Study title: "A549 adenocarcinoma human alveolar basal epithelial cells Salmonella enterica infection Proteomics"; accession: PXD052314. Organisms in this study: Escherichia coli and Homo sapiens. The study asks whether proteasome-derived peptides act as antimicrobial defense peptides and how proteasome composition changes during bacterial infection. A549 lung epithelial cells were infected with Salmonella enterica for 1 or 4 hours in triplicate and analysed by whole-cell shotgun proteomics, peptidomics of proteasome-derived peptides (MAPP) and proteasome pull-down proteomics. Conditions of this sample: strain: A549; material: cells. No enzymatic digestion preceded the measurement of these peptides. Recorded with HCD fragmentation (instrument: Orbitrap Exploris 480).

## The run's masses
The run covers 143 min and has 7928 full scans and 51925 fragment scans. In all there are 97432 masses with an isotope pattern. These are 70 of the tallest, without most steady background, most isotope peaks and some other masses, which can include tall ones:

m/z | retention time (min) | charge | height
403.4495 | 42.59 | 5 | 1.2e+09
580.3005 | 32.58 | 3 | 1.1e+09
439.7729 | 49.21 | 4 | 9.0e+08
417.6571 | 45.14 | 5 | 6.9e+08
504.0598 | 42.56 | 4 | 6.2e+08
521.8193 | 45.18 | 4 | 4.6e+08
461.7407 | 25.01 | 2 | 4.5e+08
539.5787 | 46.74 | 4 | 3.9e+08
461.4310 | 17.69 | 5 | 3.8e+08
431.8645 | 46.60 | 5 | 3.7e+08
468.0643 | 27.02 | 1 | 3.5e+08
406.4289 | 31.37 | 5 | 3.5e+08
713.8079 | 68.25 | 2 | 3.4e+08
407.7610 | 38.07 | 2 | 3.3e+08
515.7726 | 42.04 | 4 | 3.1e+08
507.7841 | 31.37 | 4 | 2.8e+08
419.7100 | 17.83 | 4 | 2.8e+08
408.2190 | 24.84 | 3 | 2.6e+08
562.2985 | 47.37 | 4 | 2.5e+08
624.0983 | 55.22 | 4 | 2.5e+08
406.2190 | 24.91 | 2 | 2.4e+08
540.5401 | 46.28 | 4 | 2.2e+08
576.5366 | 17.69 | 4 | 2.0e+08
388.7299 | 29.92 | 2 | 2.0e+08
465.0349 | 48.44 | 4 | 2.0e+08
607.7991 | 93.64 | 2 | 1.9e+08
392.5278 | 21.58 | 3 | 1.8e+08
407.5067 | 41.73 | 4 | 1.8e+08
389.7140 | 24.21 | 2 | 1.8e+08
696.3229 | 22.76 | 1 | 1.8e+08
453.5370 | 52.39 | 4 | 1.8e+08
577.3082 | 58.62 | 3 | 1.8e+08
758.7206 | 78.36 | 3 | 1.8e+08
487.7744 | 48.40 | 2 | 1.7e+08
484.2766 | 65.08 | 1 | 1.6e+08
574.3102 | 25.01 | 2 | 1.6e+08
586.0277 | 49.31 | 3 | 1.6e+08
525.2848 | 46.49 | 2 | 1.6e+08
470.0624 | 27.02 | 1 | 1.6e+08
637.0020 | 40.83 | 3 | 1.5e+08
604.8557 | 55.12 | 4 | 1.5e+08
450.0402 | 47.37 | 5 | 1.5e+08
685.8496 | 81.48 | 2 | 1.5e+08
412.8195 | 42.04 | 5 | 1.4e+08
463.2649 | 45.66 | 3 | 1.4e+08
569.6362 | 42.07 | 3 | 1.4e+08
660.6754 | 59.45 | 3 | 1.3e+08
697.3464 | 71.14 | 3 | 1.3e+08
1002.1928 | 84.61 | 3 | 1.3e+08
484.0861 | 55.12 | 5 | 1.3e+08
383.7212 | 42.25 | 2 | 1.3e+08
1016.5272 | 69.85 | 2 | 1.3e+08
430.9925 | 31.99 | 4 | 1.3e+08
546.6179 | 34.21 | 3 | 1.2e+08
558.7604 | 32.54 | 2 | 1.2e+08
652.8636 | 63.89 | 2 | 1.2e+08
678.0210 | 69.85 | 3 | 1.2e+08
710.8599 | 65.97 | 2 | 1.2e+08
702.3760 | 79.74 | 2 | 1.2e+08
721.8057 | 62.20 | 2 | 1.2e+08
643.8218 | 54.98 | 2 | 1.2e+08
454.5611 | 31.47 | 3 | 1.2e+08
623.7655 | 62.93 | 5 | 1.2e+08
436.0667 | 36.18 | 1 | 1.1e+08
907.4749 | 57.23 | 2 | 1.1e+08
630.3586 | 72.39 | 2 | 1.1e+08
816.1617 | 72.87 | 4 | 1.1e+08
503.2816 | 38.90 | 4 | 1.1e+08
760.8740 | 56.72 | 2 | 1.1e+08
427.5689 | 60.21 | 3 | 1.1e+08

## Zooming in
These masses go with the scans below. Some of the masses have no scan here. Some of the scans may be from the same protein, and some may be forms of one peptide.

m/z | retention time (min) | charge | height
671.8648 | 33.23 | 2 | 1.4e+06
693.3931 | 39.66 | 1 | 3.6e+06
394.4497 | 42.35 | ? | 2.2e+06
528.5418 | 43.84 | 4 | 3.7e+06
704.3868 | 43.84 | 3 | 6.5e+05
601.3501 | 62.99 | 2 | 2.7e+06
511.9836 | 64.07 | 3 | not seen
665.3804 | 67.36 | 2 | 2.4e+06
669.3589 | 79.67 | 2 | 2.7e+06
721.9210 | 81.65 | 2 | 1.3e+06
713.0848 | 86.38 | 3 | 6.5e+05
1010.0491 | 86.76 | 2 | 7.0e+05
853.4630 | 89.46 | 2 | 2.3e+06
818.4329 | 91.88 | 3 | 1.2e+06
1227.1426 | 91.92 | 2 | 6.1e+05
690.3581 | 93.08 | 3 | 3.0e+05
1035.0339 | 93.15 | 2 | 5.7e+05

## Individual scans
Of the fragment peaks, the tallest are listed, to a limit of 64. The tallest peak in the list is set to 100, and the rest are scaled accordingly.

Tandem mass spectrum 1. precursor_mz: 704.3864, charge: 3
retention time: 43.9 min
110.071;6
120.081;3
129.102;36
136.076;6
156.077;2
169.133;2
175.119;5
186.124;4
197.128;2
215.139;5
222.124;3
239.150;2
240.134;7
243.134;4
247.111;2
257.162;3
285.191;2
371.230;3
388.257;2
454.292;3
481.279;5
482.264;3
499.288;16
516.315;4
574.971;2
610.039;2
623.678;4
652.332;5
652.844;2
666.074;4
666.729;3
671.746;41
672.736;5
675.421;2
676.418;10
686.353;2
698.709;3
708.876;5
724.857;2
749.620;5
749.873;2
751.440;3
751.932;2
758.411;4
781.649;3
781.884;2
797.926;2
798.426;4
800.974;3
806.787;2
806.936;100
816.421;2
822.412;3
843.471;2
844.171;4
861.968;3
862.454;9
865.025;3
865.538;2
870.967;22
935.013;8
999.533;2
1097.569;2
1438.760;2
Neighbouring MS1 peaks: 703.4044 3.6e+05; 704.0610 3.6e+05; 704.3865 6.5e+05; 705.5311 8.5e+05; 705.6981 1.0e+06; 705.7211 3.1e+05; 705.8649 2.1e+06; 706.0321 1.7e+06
Matched peaks: int PV-28 at 169.133 | y1 at 175.119 | int PV at 197.128 | a2 at 215.139 | b2 at 243.134 | int KQ at 257.162 | b3 at 371.230 | b4-18 at 481.279 | b4-17 at 482.264 | b4 at 499.288 | y4 at 516.315 | y16^3+ at 623.678 | y11^2+ at 652.332 | prec-17^3+ at 698.709 | y12^2+ at 708.876 | y13^2+ at 758.411 | y14-18^2+ at 797.926 | b14^2+ at 798.426 | y14^2+ at 806.936 | y15-18^2+ at 861.968 | y15-17^2+ at 862.454 | y15^2+ at 870.967 | y16^2+ at 935.013 | y17^2+ at 999.533
Leading candidate: LEKQPVLSQTEARDLVER
Conf.: 0.99

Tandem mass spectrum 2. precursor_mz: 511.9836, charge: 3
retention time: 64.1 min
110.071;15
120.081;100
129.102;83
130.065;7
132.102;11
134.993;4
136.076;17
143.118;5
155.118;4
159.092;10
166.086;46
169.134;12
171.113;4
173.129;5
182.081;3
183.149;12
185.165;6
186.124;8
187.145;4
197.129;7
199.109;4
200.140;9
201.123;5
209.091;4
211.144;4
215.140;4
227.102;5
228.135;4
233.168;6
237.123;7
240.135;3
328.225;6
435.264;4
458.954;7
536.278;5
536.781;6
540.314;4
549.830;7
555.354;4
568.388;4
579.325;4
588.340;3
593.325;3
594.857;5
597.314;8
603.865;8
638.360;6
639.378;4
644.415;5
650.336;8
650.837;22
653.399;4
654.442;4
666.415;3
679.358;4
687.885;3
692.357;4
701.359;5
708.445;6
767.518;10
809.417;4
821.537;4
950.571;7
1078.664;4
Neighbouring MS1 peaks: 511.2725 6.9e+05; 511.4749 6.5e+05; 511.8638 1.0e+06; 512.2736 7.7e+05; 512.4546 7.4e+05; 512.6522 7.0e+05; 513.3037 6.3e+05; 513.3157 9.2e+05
Matched peaks: y1 at 132.102 | a2 at 183.149 | b2 at 211.144 | y3 at 328.225 | b10-18^2+ at 594.857 | b10^2+ at 603.865 | y11-18^2+ at 653.399 | b6 at 708.445 | b7 at 821.537 | b8 at 950.571 | b9 at 1078.664
Leading candidate: PLLREVLEKQPVL
Conf.: 0.90

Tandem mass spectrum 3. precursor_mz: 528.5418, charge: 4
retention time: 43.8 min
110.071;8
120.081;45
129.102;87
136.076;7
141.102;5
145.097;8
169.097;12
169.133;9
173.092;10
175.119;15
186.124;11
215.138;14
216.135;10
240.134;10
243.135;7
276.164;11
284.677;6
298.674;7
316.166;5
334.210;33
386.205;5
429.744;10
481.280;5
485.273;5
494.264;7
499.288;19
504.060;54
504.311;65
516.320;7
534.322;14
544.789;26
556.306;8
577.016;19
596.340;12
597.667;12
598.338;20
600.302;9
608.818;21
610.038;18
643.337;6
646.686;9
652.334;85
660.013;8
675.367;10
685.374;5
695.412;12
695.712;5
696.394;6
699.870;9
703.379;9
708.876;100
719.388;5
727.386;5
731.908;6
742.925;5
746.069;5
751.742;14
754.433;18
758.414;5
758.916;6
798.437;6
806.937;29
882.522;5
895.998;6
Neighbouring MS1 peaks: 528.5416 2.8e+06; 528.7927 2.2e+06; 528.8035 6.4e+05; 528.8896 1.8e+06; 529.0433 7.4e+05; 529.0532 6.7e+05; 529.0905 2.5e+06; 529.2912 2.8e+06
The same neutral mass as scan 1, at another charge and at about the same time. Recurring here: scan 1's b2, b4, y1, y4, y11^2+, y12^2+, y13^2+ and y14^2+.
Matched peaks: y1 at 175.119 | a2 at 215.138 | b2 at 243.135 | b5^2+ at 298.674 | y3-17 at 386.205 | y7^2+ at 429.744 | b4-18 at 481.280 | y8^2+ at 494.264 | b4 at 499.288 | y4 at 516.320 | y9^2+ at 544.789 | b5 at 596.340 | y10-17^2+ at 600.302 | y10^2+ at 608.818 | y11^2+ at 652.334 | b6 at 695.412 | y12-18^2+ at 699.870 | y12^2+ at 708.876 | b13-18^2+ at 731.908 | y13^2+ at 758.414 | y13^2+ isotope at 758.916 | y14^2+ at 806.937
Leading candidate: LEKQPVLSQTEARDLVER
Conf.: 0.99
Further peaks fit a co-eluting peptide: ATSKPAFFAEKLHQAMKGVGTRHK (5+, m/z 528.89): b2 at 173.092 | b5 at 485.273 | b6 at 556.306 | y5 at 598.338 | b7 at 703.379 | y7 at 754.433 | y8 at 882.522

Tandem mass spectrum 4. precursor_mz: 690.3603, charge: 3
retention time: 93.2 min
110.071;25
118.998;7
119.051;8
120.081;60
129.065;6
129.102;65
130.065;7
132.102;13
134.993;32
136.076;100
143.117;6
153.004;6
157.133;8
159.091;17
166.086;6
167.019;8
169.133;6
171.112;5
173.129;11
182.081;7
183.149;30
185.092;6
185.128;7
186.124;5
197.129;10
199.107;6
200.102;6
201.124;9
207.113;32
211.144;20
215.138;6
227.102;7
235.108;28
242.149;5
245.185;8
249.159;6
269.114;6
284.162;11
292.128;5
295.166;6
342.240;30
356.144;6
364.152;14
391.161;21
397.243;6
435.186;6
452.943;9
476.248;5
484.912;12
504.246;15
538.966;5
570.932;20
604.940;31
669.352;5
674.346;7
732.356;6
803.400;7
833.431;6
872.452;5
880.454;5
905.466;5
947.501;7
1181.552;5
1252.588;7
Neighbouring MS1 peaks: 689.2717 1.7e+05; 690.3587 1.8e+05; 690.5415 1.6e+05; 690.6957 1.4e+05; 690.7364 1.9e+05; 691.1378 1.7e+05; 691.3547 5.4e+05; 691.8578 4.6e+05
Matched peaks: y1 at 132.102 | imm(Y) at 136.076 | a2 at 207.113 | b2 at 235.108 | y2 at 245.185 | int YGA at 292.128 | y3 at 342.240 | b3 at 364.152 | b4 at 435.186 | int YLAQ at 476.248 | b7 at 732.356 | b8 at 803.400 | b12 at 1181.552 | b13 at 1252.588
Leading candidate: AYEAPSLATGYGAYLAQPLL
Conf.: 0.99

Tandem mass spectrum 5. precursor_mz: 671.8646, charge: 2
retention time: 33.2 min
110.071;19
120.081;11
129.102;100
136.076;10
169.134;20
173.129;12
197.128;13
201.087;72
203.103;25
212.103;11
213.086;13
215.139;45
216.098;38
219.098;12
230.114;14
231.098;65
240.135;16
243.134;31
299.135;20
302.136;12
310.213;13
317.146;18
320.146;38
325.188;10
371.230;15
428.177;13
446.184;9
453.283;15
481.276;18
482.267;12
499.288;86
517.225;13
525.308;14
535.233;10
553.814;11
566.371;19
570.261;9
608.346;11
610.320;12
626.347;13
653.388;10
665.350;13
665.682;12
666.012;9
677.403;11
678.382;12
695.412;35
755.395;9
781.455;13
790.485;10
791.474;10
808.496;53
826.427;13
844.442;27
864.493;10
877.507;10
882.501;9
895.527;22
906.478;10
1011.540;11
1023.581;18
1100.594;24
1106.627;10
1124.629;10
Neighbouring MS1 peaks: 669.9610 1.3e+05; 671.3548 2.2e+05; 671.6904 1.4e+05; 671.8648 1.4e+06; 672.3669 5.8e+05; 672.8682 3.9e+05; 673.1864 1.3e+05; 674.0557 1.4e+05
Against scan 1, this peptide measures about 768.42 Da lighter. The peaks in common include scan 1's b2, b3 and b4.
Matched peaks: int PV-28 at 169.134 | int PV at 197.128 | y2-18 at 201.087 | int TE-28 at 203.103 | int QT-18 at 212.103 | int TE-18 at 213.086 | a2 at 215.139 | int SQ at 216.098 | y2 at 219.098 | int QT at 230.114 | int TE at 231.098 | b2 at 243.134 | int SQT-18 at 299.135 | y3-18 at 302.136 | int PVL at 310.213 | int SQT at 317.146 | y3 at 320.146 | int QPV at 325.188 | b3 at 371.230 | int KQPV at 453.283 | b4-18 at 481.276 | b4-17 at 482.267 | b4 at 499.288 | y5-18 at 517.225 | y5 at 535.233 | b10-18^2+ at 553.814 | int PVLSQT at 626.347 | b6-18 at 677.403 | b6-17 at 678.382 | b6 at 695.412 | b7-18 at 790.485 | b7-17 at 791.474 | b7 at 808.496 | y8-18 at 826.427 | y8 at 844.442 | b8-18 at 877.507 | b8 at 895.527 | b9 at 1023.581 | y10 at 1100.594 | b10-18 at 1106.627 | b10 at 1124.629
Leading candidate: LEKQPVLSQTEA
Conf.: 0.99

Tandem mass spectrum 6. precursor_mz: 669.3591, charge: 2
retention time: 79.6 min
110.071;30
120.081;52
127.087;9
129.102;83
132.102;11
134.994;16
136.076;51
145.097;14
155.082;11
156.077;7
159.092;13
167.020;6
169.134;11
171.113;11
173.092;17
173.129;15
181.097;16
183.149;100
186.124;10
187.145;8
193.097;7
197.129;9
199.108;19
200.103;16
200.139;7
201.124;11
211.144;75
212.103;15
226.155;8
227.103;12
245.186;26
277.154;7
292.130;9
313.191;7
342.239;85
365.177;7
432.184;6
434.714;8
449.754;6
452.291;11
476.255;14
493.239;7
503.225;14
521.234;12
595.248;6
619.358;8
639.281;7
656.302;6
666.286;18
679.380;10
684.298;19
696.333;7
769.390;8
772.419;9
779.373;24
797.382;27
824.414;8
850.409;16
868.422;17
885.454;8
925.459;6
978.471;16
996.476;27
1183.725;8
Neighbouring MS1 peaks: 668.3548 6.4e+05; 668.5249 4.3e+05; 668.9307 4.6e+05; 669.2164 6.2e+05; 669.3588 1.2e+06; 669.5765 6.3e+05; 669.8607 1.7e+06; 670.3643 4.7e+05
Relative to scan 4, the neutral mass is about 731.36 Da lighter. Shared peaks include that scan's y1, y2 and y3. Shifted by that mass: scan 4's b13 to 521.234 (b6 here).
Matched peaks: y1 at 132.102 | imm(Y) at 136.076 | a2 at 145.097 | b2-18 at 155.082 | b2 at 173.092 | b3-18 at 212.103 | y2 at 245.186 | int YGA at 292.130 | y3 at 342.239 | b5-18 at 432.184 | int YLAQ at 476.255 | a6 at 493.239 | b6-18 at 503.225 | b6 at 521.234 | a7 at 656.302 | b7-18 at 666.286 | b7 at 684.298 | a8 at 769.390 | b8-18 at 779.373 | b8 at 797.382 | b9-18 at 850.409 | b9 at 868.422 | b10-18 at 978.471 | b10 at 996.476
Leading candidate: ATGYGAYLAQPLL
Conf.: 0.99

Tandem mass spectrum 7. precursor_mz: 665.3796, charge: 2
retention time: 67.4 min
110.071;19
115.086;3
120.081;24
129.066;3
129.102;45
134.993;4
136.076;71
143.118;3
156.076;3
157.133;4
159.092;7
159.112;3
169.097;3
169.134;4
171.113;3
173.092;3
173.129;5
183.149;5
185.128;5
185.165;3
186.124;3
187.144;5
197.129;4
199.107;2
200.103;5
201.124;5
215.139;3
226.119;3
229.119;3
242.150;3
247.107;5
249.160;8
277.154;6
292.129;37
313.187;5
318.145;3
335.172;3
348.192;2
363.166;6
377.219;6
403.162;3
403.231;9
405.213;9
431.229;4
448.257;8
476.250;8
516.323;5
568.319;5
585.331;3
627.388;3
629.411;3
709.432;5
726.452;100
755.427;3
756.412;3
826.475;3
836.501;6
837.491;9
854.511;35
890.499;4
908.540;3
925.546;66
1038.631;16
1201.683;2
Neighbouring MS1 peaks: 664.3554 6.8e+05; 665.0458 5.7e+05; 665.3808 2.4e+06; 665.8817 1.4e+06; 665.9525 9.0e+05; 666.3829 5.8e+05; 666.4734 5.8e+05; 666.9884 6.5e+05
Matched peaks: b2 at 129.066 | imm(Y) at 136.076 | int LA-28 at 157.133 | int LA at 185.128 | int AQ at 200.103 | int QP at 226.119 | y2-18 at 229.119 | int YL-28 at 249.160 | int YL at 277.154 | b3 at 292.129 | int LAQ at 313.187 | int AYL at 348.192 | a4 at 377.219 | y3 at 403.231 | b4 at 405.213 | a5 at 448.257 | b5 at 476.250 | y6 at 726.452 | y7-18 at 836.501 | y7 at 854.511 | y8 at 925.546 | y9 at 1038.631
Leading candidate: GAYLAQPLLREV
Conf.: 0.99

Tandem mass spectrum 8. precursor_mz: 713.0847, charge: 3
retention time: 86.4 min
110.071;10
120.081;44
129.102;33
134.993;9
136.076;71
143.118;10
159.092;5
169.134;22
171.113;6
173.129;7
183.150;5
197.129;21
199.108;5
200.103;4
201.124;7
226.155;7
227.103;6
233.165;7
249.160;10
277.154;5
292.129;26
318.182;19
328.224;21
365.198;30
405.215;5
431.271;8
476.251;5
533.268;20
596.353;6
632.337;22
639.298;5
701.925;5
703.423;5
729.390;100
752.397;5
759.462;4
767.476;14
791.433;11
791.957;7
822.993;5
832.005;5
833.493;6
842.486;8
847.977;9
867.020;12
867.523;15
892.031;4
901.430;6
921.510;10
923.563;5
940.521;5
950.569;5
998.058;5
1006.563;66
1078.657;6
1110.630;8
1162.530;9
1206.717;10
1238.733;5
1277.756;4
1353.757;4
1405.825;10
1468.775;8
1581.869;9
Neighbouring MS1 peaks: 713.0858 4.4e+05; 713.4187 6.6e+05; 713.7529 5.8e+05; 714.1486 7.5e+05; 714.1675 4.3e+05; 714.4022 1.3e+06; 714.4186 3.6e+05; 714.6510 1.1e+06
Against scan 7, this peptide measures about 807.49 Da heavier. Shared peaks include scan 7's b3, b4 and b5.
Matched peaks: imm(Y) at 136.076 | b3 at 292.129 | y3 at 328.224 | b4 at 405.215 | b5 at 476.251 | y13^2+ at 767.476 | y14-17^2+ at 822.993 | y15^2+ at 867.020 | y15^2+ isotope at 867.523 | y16^2+ at 923.563
Leading candidate: GAYLAQPLLREVLEKQPVL
Conf.: 0.90

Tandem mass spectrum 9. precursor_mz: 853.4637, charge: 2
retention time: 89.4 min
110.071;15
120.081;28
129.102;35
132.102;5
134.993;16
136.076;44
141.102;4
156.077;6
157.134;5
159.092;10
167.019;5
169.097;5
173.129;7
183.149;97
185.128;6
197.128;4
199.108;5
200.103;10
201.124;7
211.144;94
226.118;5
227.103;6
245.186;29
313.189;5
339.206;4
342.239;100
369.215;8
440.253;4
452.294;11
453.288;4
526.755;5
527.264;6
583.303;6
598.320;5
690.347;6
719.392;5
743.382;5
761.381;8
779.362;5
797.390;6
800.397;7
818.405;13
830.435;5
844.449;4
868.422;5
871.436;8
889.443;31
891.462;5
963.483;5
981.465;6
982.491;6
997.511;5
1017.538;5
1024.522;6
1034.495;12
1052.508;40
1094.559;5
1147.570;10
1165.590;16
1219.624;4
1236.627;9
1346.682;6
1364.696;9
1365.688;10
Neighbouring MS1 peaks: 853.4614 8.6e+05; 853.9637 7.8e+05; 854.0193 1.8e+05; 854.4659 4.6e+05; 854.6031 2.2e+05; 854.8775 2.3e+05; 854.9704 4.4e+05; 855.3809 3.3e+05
Against scan 4, this peptide measures about 363.15 Da lighter. The peaks in common include that scan's y1, y2 and y3. Shifted by that mass: scan 4's b7 to 369.215 (b4 here), b8 to 440.253 (b5 here), b12 to 818.405 (b9 here), b13 to 889.443 (b10 here).
Matched peaks: y1 at 132.102 | imm(Y) at 136.076 | a2 at 141.102 | int LA-28 at 157.134 | b2 at 169.097 | int SL-28 at 173.129 | int PL-28 at 183.149 | int LA at 185.128 | int AQ at 200.103 | int SL at 201.124 | int PL at 211.144 | int QP at 226.118 | y2 at 245.186 | int LAQ at 313.189 | int QPL at 339.206 | y3 at 342.239 | b4 at 369.215 | b5 at 440.253 | b7 at 598.320 | b8 at 761.381 | b9-18 at 800.397 | b9 at 818.405 | b10-18 at 871.436 | b10 at 889.443 | b11-18 at 1034.495 | b11 at 1052.508 | b12-18 at 1147.570 | b12 at 1165.590 | b13 at 1236.627 | b14-18 at 1346.682 | b14 at 1364.696 | b14 isotope at 1365.688
Leading candidate: APSLATGYGAYLAQPLL
Conf.: 0.99

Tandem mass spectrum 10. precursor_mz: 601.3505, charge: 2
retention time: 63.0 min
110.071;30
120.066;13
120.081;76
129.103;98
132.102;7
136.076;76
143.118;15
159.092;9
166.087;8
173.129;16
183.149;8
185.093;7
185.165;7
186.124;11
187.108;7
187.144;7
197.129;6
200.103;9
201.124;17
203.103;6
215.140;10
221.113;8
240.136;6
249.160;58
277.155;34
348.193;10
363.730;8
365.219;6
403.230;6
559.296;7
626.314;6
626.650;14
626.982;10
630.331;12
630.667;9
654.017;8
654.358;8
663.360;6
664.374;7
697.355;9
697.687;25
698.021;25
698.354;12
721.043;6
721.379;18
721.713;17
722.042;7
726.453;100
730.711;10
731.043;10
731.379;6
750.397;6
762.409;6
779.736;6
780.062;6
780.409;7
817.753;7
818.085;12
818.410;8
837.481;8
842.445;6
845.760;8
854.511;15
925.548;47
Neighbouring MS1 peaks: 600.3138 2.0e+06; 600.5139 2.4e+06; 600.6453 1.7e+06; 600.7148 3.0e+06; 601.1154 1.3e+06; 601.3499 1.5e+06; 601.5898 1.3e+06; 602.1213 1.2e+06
Compared with scan 7, the neutral mass is about 128.06 Da lighter. The peaks in common include scan 7's y3, y6, y7 and y8. Shifted by that mass: scan 7's b4 to 277.155 (b2 here), b5 to 348.193 (b3 here).
Matched peaks: imm(Y) at 136.076 | a2 at 249.160 | b2 at 277.155 | b3 at 348.193 | y6^2+ at 363.730 | y3 at 403.230 | y6 at 726.453 | y7-17 at 837.481 | y7 at 854.511 | y8 at 925.548
Leading candidate: YLAQPLLREV
Conf.: 0.90

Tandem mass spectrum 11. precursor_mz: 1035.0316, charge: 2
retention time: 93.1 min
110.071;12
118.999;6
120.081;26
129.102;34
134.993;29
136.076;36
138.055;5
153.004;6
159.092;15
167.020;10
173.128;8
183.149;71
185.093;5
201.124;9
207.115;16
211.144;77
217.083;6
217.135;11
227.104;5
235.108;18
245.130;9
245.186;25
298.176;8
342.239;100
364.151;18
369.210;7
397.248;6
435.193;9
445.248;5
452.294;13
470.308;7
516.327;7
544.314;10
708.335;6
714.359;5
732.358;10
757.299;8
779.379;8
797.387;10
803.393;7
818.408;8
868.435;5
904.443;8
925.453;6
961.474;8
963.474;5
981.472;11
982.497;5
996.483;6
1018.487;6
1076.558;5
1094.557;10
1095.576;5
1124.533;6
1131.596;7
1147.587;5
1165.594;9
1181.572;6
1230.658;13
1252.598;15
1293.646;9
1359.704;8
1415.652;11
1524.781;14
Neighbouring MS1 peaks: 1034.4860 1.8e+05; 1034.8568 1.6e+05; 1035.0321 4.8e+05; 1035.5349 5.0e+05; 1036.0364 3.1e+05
The same neutral mass as scan 4, at another charge and at about the same time. The peaks in common include that scan's b2, b3, b4, b7, b8, b13, y2 and y3.
Matched peaks: imm(Y) at 136.076 | a2 at 207.115 | b2 at 235.108 | y2 at 245.186 | int PSL at 298.176 | y3 at 342.239 | b3 at 364.151 | b4 at 435.193 | b7 at 732.358 | b8 at 803.393 | b9 at 904.443 | b10 at 961.474 | b11 at 1124.533 | b13 at 1252.598 | b14 at 1415.652
Leading candidate: AYEAPSLATGYGAYLAQPLL
Conf.: 0.99

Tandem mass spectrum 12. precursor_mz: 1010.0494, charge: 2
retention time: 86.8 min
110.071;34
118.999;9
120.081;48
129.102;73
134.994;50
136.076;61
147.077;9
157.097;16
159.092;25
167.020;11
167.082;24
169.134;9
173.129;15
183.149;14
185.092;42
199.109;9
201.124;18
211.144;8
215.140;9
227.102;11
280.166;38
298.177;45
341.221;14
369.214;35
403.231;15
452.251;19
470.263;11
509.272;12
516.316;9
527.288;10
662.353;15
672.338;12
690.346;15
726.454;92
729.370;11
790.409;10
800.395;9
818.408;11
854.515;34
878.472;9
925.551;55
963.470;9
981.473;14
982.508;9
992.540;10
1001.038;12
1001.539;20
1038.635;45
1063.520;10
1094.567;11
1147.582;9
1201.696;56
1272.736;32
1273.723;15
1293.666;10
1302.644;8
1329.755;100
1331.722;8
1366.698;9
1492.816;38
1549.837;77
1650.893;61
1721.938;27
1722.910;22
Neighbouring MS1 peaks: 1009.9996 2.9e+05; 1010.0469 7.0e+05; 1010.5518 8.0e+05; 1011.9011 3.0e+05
Against scan 7, this peptide measures about 689.34 Da heavier. The peaks in common include that scan's y3, y6, y7, y8 and y9. Moved by the same mass: scan 7's b2 to 818.408 (b9 here), b3 to 981.473 (b10 here), b4 to 1094.567 (b11 here).
Matched peaks: imm(Y) at 136.076 | a2 at 157.097 | b2-18 at 167.082 | int SL-28 at 173.129 | int PL-28 at 183.149 | b2 at 185.092 | int SL at 201.124 | int PL at 211.144 | b3-18 at 280.166 | b3 at 298.177 | a4 at 341.221 | b4 at 369.214 | y3 at 403.231 | b5-18 at 452.251 | b5 at 470.263 | b6-18 at 509.272 | y4 at 516.316 | b6 at 527.288 | a7 at 662.353 | b7-18 at 672.338 | b7 at 690.346 | y6 at 726.454 | b8-18 at 729.370 | a9 at 790.409 | b9-18 at 800.395 | b9 at 818.408 | y7 at 854.515 | b17-17^2+ at 878.472 | y8 at 925.551 | b10-18 at 963.470 | b10 at 981.473 | prec-18^2+ at 1001.038 | prec-17^2+ at 1001.539 | y9 at 1038.635 | b11 at 1094.567 | b12-18 at 1147.582 | y10 at 1201.696 | y11 at 1272.736 | b13 at 1293.666 | y12 at 1329.755 | y13 at 1492.816 | y14 at 1549.837 | y15 at 1650.893 | y16 at 1721.938
Leading candidate: PSLATGYGAYLAQPLLREV
Conf.: 0.99

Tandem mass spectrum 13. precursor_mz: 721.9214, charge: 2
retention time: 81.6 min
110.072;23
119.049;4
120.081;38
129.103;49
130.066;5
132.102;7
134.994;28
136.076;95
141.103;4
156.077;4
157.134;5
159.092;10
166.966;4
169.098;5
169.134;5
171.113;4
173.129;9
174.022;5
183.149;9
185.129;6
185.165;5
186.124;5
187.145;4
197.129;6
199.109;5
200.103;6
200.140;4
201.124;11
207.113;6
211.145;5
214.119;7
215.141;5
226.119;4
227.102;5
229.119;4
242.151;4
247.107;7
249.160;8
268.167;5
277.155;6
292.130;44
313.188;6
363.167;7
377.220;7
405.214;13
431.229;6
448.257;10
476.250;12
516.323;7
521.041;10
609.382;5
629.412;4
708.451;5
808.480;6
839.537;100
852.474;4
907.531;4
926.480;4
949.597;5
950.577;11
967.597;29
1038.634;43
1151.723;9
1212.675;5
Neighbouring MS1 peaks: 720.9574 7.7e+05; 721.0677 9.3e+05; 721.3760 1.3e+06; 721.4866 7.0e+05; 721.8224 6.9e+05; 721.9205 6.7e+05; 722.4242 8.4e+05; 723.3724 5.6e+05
Compared with scan 7, the neutral mass is about 113.08 Da heavier. The peaks in common include that scan's b3, b4 and b5. Moved by the same mass: that scan's y6 to 839.537 (y7 here), y7 to 967.597 (y8 here), y8 to 1038.634 (y9 here), y9 to 1151.723 (y10 here).
Matched peaks: y1 at 132.102 | imm(Y) at 136.076 | int LA-28 at 157.134 | int PL-28 at 183.149 | int LA at 185.129 | int AQ at 200.103 | int EV-28 at 201.124 | int PL at 211.145 | int QP at 226.119 | int EV at 229.119 | int YL-28 at 249.160 | int YL at 277.155 | b3 at 292.130 | int LAQ at 313.188 | a4 at 377.220 | b4 at 405.214 | a5 at 448.257 | b5 at 476.250 | y7 at 839.537 | y8-17 at 950.577 | y8 at 967.597 | y9 at 1038.634 | y10 at 1151.723 | b11 at 1212.675
Leading candidate: GAYLAQPLLREVL
Conf.: 0.99

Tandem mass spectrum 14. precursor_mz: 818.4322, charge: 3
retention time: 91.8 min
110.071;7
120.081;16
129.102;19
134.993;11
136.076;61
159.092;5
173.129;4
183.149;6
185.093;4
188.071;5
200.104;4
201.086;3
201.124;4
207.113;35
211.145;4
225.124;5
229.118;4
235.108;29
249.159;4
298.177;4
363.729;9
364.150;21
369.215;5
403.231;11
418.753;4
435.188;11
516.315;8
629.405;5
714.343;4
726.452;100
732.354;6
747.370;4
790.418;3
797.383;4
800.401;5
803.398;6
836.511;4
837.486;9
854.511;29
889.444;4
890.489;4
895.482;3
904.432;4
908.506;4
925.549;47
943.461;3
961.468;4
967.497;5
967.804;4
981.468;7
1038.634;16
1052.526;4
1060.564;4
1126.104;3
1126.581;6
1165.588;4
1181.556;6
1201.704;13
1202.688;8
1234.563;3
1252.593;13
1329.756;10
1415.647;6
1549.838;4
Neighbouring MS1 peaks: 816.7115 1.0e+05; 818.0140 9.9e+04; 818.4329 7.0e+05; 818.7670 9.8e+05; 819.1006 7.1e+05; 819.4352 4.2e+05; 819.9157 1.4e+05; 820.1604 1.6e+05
Compared with scan 4, this peptide measures about 384.22 Da heavier. Recurring here: that scan's b2, b3, b4, b7, b8, b12 and b13. Shifted by that mass: that scan's y1 to 516.315 (y4 here), y2 to 629.405 (y5 here), y3 to 726.452 (y6 here).
Matched peaks: imm(Y) at 136.076 | int SL-28 at 173.129 | int PL-28 at 183.149 | int PS at 185.093 | int AQ at 200.104 | int EA at 201.086 | int SL at 201.124 | a2 at 207.113 | int PL at 211.145 | y2-18 at 229.118 | b2 at 235.108 | int PSL at 298.177 | y6^2+ at 363.729 | b3 at 364.150 | int APSL at 369.215 | y3 at 403.231 | y7-18^2+ at 418.753 | b4 at 435.188 | y4 at 516.315 | y5 at 629.405 | b7-18 at 714.343 | y6 at 726.452 | b7 at 732.354 | b8 at 803.398 | y7-18 at 836.511 | y7-17 at 837.486 | y7 at 854.511 | b9 at 904.432 | y8 at 925.549 | b10-18 at 943.461 | b10 at 961.468 | y9 at 1038.634 | b12 at 1181.556 | y10 at 1201.704 | b13-18 at 1234.563 | b13 at 1252.593 | y12 at 1329.756 | b14 at 1415.647 | y14 at 1549.838
Leading candidate: AYEAPSLATGYGAYLAQPLLREV
Conf.: 0.99

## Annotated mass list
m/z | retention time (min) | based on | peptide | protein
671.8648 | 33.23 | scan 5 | LEKQPVLSQTEA | PSMB4
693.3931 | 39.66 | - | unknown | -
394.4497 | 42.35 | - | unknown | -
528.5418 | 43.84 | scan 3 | LEKQPVLSQTEARDLVER | PSMB4
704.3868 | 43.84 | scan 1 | LEKQPVLSQTEARDLVER | PSMB4
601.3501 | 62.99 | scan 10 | YLAQPLLREV | PSMB4
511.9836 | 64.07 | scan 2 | PLLREVLEKQPVL | PSMB4
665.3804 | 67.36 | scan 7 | GAYLAQPLLREV | PSMB4
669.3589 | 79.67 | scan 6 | ATGYGAYLAQPLL | PSMB4
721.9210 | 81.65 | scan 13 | GAYLAQPLLREVL | PSMB4
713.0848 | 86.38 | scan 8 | GAYLAQPLLREVLEKQPVL | PSMB4
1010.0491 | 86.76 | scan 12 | PSLATGYGAYLAQPLLREV | PSMB4
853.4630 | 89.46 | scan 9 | APSLATGYGAYLAQPLL | PSMB4
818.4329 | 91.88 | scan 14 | AYEAPSLATGYGAYLAQPLLREV | PSMB4
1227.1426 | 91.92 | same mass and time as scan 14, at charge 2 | AYEAPSLATGYGAYLAQPLLREV | PSMB4
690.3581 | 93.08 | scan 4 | AYEAPSLATGYGAYLAQPLL | PSMB4
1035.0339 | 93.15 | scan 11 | AYEAPSLATGYGAYLAQPLL | PSMB4

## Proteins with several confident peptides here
- Scans 1, 2, 3, 4, 5, 6, 7, 8, 9, 10, 11, 12, 13 and 14: 12 peptides of Proteasome subunit beta type-4 (PSMB4, P28070). These scans cover residues 176-216 of its 264 residues.